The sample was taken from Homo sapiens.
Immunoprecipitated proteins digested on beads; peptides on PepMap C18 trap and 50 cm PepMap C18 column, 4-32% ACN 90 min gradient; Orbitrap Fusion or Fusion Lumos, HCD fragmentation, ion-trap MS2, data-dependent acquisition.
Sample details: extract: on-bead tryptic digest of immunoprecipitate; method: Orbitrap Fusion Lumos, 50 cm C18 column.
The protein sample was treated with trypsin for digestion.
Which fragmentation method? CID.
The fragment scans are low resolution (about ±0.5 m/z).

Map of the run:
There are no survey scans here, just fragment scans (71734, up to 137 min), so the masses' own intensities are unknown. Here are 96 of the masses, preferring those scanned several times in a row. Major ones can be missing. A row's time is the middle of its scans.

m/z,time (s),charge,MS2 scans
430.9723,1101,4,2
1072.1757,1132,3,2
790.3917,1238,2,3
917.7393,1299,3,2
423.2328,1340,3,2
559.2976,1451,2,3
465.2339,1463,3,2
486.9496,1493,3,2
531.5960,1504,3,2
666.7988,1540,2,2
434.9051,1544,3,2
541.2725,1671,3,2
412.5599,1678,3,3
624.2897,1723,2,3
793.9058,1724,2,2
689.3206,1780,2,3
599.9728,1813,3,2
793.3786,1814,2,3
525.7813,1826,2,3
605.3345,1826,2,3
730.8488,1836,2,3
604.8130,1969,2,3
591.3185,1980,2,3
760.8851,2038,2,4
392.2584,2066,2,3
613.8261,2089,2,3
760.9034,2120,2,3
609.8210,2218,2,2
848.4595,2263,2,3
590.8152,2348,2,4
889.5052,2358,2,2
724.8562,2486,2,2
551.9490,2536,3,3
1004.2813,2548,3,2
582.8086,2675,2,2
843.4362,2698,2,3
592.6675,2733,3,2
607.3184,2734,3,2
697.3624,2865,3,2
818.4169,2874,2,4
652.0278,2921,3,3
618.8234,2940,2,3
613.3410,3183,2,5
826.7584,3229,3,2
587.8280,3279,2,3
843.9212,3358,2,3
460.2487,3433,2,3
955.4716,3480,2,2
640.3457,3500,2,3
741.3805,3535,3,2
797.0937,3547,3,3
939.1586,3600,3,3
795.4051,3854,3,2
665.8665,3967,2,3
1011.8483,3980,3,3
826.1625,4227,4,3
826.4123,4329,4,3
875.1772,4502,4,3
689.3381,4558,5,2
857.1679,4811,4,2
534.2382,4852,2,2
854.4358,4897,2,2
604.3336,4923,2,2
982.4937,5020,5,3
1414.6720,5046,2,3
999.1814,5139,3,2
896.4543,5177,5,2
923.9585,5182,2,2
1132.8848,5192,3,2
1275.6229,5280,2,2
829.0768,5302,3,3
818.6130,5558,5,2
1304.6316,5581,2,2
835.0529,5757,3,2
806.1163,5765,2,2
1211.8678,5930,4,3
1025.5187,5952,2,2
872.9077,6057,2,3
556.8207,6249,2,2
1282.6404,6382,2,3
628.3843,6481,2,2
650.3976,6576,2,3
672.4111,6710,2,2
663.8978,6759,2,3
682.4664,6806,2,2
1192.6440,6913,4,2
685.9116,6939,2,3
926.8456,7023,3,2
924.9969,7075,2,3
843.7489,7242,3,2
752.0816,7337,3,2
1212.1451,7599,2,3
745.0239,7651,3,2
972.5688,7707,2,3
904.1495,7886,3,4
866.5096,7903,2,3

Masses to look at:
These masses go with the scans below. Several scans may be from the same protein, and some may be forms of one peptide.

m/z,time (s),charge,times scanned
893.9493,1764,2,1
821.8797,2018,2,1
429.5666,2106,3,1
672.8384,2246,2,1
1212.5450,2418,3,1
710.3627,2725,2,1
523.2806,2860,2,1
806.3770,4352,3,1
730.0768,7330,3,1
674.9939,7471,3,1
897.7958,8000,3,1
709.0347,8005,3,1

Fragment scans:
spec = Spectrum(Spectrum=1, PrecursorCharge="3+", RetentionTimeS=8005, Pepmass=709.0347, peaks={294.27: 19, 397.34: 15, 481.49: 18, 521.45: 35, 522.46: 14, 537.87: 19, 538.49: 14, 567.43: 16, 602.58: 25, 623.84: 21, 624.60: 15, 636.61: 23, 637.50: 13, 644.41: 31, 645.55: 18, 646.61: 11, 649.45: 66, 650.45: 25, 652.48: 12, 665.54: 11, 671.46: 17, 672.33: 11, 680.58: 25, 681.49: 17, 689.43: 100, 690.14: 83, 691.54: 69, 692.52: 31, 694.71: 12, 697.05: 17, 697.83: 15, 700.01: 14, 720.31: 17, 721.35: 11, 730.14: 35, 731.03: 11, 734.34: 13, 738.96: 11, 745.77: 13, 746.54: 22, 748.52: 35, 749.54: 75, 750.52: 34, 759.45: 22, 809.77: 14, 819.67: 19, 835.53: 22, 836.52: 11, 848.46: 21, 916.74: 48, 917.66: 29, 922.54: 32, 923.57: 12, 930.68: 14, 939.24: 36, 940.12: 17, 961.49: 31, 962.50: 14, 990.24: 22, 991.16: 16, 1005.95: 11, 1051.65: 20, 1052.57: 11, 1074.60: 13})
Top hit: TFEEAAAQLLESSVQNLFK (near certain)
Protein: General transcription factor 3C polypeptide 4 (GTF3C4, Q9UKN8)
Fragment annotation:
ion	m/z
b(13)^2	689.43
y(5)	649.45
b(17)^2	916.74
y(17)^2	939.24
y(4)	521.45
b(14)-H2O^2 or y(13)-H2O^2	730.14
y(6)	748.52
y(8)	922.54
b(9)	961.49
b(11)^2	602.58
y(5) iso1	650.45
b(13)-H2O^2	680.58
b(18)^2	990.24
y(7)	835.53
b(8)	848.46
y(9)	1051.65
b(10)^2	537.87
y(2)	294.27
b(9)^2	481.49
b(7)	720.31
b(9) iso1	962.50
y(4) iso1	522.46
b(10)	1074.60
y(8) iso1	923.57
y(9) iso1	1052.57
y(7) iso1	836.52
y(13)^2 or b(14)^2	738.96

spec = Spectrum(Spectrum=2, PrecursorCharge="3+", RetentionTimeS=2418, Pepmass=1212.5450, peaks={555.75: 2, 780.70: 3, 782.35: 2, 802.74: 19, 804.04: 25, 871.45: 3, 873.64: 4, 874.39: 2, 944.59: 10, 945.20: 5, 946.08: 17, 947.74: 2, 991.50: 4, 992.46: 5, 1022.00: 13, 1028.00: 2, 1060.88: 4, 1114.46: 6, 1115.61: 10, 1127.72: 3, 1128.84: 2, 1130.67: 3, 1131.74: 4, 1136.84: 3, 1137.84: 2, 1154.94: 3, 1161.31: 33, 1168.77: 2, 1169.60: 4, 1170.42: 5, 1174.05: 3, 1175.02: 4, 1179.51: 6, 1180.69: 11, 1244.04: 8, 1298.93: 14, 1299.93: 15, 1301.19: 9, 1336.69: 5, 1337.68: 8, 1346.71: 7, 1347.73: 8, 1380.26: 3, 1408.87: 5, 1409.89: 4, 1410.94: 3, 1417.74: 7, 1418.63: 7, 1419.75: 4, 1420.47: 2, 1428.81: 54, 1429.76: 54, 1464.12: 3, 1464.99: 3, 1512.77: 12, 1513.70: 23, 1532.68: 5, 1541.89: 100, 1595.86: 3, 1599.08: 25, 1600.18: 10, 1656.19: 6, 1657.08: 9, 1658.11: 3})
Top hit: no reliable match

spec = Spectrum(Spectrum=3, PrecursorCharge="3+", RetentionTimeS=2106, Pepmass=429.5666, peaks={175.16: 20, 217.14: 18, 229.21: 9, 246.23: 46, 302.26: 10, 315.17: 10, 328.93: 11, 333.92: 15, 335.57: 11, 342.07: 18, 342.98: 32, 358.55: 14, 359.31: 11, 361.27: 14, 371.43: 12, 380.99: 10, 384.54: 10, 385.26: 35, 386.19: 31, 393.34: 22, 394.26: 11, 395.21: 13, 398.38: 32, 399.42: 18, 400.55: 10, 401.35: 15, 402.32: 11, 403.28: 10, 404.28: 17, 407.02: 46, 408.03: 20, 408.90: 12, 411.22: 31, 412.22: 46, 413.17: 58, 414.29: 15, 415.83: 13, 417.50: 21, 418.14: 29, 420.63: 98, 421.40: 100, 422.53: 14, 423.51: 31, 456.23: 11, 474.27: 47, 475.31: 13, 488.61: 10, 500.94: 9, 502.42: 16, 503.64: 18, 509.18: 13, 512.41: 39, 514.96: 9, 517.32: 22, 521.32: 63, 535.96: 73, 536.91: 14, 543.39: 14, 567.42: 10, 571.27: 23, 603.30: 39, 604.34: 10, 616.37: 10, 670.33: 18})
Top hit: DTKPELEIDVK (near certain)
Protein: Nibrin (NBN, O60934)
Fragment annotation:
ion	m/z
y(9)^2	535.96
b(9)^2	521.32
y(4)	474.27
b(7)^2	407.02
y(2)	246.23
y(5)	603.30
b(6)^2	342.98
b(5)	571.27
b(2)	217.14
y(3)	361.27
y(4) iso1	475.31
y(5) iso1	604.34
y(5)^2	302.26

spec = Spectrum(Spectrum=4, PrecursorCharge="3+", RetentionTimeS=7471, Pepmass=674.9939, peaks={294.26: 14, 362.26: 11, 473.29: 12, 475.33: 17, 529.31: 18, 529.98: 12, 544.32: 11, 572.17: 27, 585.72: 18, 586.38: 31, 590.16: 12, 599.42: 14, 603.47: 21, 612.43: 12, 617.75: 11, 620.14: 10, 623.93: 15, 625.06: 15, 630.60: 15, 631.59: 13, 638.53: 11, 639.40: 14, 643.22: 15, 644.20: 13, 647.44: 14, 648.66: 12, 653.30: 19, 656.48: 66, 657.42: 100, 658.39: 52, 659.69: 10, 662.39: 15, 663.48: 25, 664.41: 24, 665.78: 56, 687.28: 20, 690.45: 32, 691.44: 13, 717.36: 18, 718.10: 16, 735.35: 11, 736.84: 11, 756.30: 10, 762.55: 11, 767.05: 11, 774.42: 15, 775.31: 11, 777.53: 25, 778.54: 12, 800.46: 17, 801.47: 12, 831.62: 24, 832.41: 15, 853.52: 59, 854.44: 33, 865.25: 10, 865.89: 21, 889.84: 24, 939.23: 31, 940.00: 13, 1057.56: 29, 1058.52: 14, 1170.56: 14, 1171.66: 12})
Top hit: EMDDVAIEDEVLEQLFK (very likely)
Protein: Nibrin (NBN, O60934)
Fragment annotation:
ion	m/z
b(16)^2	939.23
b(5)-H2O	572.17
y(6)	777.53
y(12)^2	717.36
b(6)-H2O	643.22
b(11)^2	623.93
b(7)	774.42
y(2)	294.26
y(6) iso1	778.54
b(5)	590.16
y(13)^2	767.05
b(7)-H2O	756.30

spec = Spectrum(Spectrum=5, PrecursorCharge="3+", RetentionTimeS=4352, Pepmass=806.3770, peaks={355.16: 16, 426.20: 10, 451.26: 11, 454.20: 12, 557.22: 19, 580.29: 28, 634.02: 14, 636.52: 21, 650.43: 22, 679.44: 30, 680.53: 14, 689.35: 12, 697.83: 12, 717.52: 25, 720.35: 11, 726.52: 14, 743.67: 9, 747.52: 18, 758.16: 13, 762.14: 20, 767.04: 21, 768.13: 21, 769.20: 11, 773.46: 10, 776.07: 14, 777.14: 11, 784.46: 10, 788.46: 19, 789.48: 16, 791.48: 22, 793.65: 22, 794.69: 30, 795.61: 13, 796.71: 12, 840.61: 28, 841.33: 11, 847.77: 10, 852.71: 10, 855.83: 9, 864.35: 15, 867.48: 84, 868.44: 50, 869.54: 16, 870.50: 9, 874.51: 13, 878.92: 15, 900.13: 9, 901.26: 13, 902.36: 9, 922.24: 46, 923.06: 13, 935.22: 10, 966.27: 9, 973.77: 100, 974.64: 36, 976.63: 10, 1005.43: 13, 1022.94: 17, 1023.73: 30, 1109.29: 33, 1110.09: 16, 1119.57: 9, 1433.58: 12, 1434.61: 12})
Top hit: EAGDVCYADVQKDGVGMVEYLR (very likely)
Protein: Serine/arginine-rich splicing factor 9 (SRSF9, Q13242)
Fragment annotation:
ion	m/z
y(17)^2	973.77
y(7)	867.48
y(7) iso1	868.44
y(16)^2	922.24
y(20)^2	1109.29
y(5)	679.44
y(4)	580.29
y(15)^2	840.61
b(14)-H2O^2	717.52
b(15)-H2O^2	767.04
b(6)-H2O	557.22
y(13)^2	747.52
y(18)^2	1022.94
b(4)-H2O	355.16
b(14)^2	726.52
b(15)^2	776.07
y(11)^2	634.02
y(5) iso1	680.53
b(10)-H2O or y(9)-H2O	1005.43
b(5)-H2O	454.20
b(13)^2 or y(12)^2	697.83
b(7)-H2O	720.35
y(3)	451.26

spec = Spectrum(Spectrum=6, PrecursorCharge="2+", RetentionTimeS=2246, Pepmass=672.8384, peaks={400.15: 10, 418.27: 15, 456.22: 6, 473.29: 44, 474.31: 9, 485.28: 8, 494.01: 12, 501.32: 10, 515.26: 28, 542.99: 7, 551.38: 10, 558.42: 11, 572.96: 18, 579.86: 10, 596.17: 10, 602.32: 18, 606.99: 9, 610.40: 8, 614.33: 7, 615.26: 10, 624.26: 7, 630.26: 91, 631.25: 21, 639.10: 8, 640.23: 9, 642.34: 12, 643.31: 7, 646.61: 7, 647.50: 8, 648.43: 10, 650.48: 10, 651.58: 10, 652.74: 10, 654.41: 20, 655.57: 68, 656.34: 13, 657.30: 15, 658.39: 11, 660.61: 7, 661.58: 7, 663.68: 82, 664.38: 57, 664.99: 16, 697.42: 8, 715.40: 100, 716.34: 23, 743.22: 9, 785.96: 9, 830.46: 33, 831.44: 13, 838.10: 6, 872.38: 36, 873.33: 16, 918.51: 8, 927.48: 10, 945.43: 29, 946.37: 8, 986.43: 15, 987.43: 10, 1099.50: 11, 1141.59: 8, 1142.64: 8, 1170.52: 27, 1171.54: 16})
Top hit: WGRDDIENIAR (near certain)
Protein: SWI/SNF-related matrix-associated actin-dependent regulator of chromatin subfamily A member 5 (SMARCA5, O60264)
Fragment annotation:
ion	m/z
y(6)	715.40
b(5)	630.26
precursor-H2O^2	663.68
y(4)	473.29
b(7)	872.38
y(7)	830.46
y(8)	945.43
b(4)	515.26
b(10)	1170.52
y(6) iso1	716.34
b(5) iso1	631.25
y(5)	602.32
b(7) iso1	873.33
b(10) iso1	1171.54
b(8)	986.43
y(7) iso1	831.44
b(9)	1099.50
y(9)^2	551.38
y(8)-H2O	927.48
y(10)^2	579.86
b(3)	400.15
b(8) iso1	987.43
y(4) iso1	474.31
y(8) iso1	946.37
y(10)-NH3	1141.59
y(6)-H2O	697.42
y(4)-NH3	456.22

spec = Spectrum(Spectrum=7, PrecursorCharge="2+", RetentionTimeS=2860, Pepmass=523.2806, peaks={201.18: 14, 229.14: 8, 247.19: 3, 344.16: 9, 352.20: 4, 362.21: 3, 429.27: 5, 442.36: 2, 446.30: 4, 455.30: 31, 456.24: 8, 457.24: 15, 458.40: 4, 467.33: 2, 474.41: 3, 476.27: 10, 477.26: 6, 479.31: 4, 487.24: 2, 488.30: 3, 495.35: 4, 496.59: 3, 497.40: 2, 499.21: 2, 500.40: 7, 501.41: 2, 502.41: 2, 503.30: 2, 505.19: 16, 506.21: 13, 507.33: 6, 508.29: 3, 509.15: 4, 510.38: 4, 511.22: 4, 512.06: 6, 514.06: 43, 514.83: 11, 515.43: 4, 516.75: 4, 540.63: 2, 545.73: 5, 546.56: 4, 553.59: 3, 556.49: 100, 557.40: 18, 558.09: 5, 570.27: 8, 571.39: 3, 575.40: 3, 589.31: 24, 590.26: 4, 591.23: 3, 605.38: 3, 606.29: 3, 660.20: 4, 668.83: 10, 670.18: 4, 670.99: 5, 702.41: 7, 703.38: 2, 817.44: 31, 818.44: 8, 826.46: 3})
Top hit: DIDILNSAGK (near certain)
Protein: SWI/SNF-related matrix-associated actin-dependent regulator of chromatin subfamily A member 5 (SMARCA5, O60264)
Fragment annotation:
ion	m/z
precursor-H2O^2	514.06
y(8)	817.44
y(6)	589.31
b(4)	457.24
a(2)	201.18
y(5)	476.27
b(3)	344.16
b(2)	229.14
y(8) iso1	818.44
b(5)	570.27
y(7)	702.41
a(4)	429.27
y(6) iso1	590.26
b(4) iso1	458.40
y(4)	362.21
y(7) iso1	703.38

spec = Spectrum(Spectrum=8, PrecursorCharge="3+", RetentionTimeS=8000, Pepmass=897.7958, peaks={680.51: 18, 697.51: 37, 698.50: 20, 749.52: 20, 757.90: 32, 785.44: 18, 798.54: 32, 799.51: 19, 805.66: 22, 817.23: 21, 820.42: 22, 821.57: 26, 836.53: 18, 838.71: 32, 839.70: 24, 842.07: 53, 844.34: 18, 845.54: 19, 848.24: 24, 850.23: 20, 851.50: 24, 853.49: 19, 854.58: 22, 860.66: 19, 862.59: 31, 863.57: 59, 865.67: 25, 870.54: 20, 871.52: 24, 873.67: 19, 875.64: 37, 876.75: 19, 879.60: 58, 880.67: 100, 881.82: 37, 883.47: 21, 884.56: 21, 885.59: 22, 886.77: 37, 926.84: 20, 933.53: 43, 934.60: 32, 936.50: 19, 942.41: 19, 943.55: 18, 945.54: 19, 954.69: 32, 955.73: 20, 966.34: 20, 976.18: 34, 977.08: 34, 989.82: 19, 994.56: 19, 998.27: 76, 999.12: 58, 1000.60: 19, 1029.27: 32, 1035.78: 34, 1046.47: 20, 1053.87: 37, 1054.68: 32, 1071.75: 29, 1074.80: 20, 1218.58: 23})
Top hit: GLNWLISLYENGIN(deam)GILADEMGLGK (toss-up) / GLNWLISLYEN(deam)GINGILADEMGLGK (long shot)
Protein: SWI/SNF-related matrix-associated actin-dependent regulator of chromatin subfamily A member 5 (SMARCA5, O60264), if the peptide is right
Fragment annotation, assuming the first:
ion	m/z
y(19)^2	998.27
y(9)	933.53
b(6)	697.51
y(9) iso1	934.60
y(18)^2	954.69
y(12)	1218.58
y(8)	820.42
y(10)	1046.47
b(6) iso1	698.50
y(7)	749.52
b(17)^2	936.50

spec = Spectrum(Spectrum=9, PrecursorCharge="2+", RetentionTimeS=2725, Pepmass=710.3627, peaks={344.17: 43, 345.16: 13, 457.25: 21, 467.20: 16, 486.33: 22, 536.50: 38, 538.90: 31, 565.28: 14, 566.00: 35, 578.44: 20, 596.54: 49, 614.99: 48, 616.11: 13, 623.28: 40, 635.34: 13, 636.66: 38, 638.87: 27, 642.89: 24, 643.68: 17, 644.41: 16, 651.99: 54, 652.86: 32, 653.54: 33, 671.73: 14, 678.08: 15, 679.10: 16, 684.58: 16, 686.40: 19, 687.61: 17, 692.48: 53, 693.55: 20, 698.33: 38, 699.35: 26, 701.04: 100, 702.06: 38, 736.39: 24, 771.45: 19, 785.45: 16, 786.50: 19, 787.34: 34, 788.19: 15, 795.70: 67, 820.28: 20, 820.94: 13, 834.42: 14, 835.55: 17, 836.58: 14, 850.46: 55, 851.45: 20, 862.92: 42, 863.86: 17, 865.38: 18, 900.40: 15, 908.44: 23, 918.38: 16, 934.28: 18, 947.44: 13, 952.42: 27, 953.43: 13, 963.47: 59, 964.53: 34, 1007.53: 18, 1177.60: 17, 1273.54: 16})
Against scan 7, this peptide measures about 374.16 Da heavier. The peaks in common include scan 7's b(3) and b(4). Moved by the same mass: scan 7's y(4) to 736.39 (y(7) here), y(5) to 850.46 (y(8) here), y(6) to 963.47 (y(9) here).
Top hit: DIDILNSAGKMDK (near certain)
Protein: SWI/SNF-related matrix-associated actin-dependent regulator of chromatin subfamily A member 5 (SMARCA5, O60264)
Fragment annotation:
ion	m/z
precursor-H2O^2	701.04
y(9)	963.47
y(8)	850.46
y(11)^2	596.54
b(3)	344.17
y(9) iso1	964.53
y(10)^2	538.90
y(7)	736.39
b(4)	457.25
y(8) iso1	851.45
y(5)	578.44
b(7)	771.45
b(12)	1273.54

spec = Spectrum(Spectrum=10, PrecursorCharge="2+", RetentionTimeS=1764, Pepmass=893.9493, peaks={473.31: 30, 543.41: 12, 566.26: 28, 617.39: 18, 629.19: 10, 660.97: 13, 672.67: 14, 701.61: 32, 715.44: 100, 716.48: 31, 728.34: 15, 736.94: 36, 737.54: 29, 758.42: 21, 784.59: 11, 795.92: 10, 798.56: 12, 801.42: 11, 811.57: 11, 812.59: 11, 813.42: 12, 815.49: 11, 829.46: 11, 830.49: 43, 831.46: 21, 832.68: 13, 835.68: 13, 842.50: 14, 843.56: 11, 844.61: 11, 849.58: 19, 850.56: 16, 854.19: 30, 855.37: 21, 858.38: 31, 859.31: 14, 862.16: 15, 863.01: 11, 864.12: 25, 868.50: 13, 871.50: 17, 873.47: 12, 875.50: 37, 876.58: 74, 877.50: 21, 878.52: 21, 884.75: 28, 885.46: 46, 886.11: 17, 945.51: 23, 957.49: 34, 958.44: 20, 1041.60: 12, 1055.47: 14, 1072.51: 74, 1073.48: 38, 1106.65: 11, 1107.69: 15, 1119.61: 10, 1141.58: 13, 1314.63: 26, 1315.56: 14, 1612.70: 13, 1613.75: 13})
Compared with scan 6, this peptide measures about 442.22 Da heavier. Recurring here: scan 6's y(4), y(6), y(7) and y(8). Shifted by that mass: that scan's b(3) to 842.50 (b(7) here), b(4) to 957.49 (b(8) here), b(5) to 1072.51 (b(9) here), b(7) to 1314.63 (b(11) here), b(10) to 1612.70 (b(14) here).
Top hit: ANEKWGRDDIENIAR (near certain)
Protein: SWI/SNF-related matrix-associated actin-dependent regulator of chromatin subfamily A member 5 (SMARCA5, O60264)
Fragment annotation:
ion	m/z
y(6)	715.44
b(9)	1072.51
y(7)	830.49
b(9) iso1	1073.48
y(12)^2	736.94
b(8)	957.49
y(14)^2	858.38
y(6) iso1	716.48
y(4)	473.31
b(11)	1314.63
y(8)	945.51
y(7) iso1	831.46
b(8) iso1	958.44
b(11) iso1	1315.56
b(7)	842.50
b(9)-NH3	1055.47
y(10)-NH3	1141.58
b(14)	1612.70
b(14) iso1	1613.75
y(7)-NH3	813.42
y(13)^2	801.42
b(5)	629.19

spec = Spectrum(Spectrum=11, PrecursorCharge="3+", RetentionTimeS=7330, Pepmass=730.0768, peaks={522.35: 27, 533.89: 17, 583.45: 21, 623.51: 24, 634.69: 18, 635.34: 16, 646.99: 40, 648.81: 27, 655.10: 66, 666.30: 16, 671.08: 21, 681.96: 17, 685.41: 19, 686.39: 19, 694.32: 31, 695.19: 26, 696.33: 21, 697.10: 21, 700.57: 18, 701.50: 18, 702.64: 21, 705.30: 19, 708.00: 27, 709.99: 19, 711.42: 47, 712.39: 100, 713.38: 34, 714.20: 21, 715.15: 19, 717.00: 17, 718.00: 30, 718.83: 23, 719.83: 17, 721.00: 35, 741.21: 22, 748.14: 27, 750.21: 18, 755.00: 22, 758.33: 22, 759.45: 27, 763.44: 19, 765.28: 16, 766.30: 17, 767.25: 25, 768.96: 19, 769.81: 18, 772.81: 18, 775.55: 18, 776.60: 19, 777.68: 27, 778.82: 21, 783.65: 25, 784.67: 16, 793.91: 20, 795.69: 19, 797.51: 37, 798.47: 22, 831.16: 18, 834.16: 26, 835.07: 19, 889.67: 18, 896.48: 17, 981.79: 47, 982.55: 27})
Top hit: IIPAVASTNAVIAAVCATEVFK (very likely)
Protein: NEDD8-activating enzyme E1 catalytic subunit (UBA3, Q8TBC4)
Fragment annotation:
ion	m/z
y(20)^2	981.79
b(14)^2	646.99
y(7)	797.51
y(6)	694.32
y(4)	522.35
b(16)^2	748.14
b(18)^2	834.16
b(17)^2	783.65
y(5)	623.51
y(7) iso1	798.47
y(15)^2	768.96
y(8)	896.48

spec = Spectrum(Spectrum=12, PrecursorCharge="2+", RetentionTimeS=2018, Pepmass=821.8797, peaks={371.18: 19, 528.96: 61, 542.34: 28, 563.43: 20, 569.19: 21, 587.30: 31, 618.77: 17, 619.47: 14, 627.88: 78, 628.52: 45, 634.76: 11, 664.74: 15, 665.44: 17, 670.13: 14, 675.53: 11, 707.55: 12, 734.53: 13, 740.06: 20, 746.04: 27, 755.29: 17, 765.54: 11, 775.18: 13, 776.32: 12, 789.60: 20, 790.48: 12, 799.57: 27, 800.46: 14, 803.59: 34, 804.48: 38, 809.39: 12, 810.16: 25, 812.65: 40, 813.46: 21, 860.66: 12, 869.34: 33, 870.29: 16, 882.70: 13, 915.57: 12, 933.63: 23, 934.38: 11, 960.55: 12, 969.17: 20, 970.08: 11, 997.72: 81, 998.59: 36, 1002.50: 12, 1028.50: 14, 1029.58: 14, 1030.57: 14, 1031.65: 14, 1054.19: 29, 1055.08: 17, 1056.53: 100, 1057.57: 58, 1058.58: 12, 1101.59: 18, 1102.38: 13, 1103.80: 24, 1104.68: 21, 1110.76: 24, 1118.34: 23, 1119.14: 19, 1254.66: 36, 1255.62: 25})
Top hit: GDSEPTPGCSGLGPGGVR (very likely)
Protein: tRNA-splicing endonuclease subunit Sen15 (TSEN15, Q8WW01)
Fragment annotation:
ion	m/z
y(12)	1056.53
y(14)^2	627.88
y(12)^2	528.96
y(12) iso1	1057.57
precursor-H2O^2	812.65
y(14)	1254.66
b(6)	587.30
y(6)	542.34
y(9)	799.57
b(6)-H2O	569.19
b(4)-H2O	371.18
b(12)	1101.59
y(9) iso1	800.46

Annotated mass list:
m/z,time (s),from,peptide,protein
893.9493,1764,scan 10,ANEKWGRDDIENIAR,SMARCA5
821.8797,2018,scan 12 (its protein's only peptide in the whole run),GDSEPTPGCSGLGPGGVR,TSEN15 (rests on one peptide)
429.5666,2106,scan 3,DTKPELEIDVK,NBN
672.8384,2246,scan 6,WGRDDIENIAR,SMARCA5
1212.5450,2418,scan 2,no label,-
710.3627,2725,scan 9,DIDILNSAGKMDK,SMARCA5
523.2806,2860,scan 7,DIDILNSAGK,SMARCA5
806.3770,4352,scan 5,EAGDVCYADVQKDGVGMVEYLR,SRSF9
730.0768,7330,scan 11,IIPAVASTNAVIAAVCATEVFK,UBA3
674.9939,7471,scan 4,EMDDVAIEDEVLEQLFK,NBN
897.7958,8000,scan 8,GLNWLISLYENGIN(deam)GILADEMGLGK (uncertain),"SMARCA5, if the peptide is right"
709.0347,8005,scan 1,TFEEAAAQLLESSVQNLFK,GTF3C4

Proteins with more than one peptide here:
- Scans 3 and 4: 2 peptides of Nibrin (NBN, O60934). These scans cover residues 552-579 of its 754 residues.
- Scans 6, 7, 9 and 10: 4 peptides of SWI/SNF-related matrix-associated actin-dependent regulator of chromatin subfamily A member 5 (SMARCA5, O60264). These scans cover residues 431-443 and 856-870 of its 1052 residues. Scan 8 may belong here too.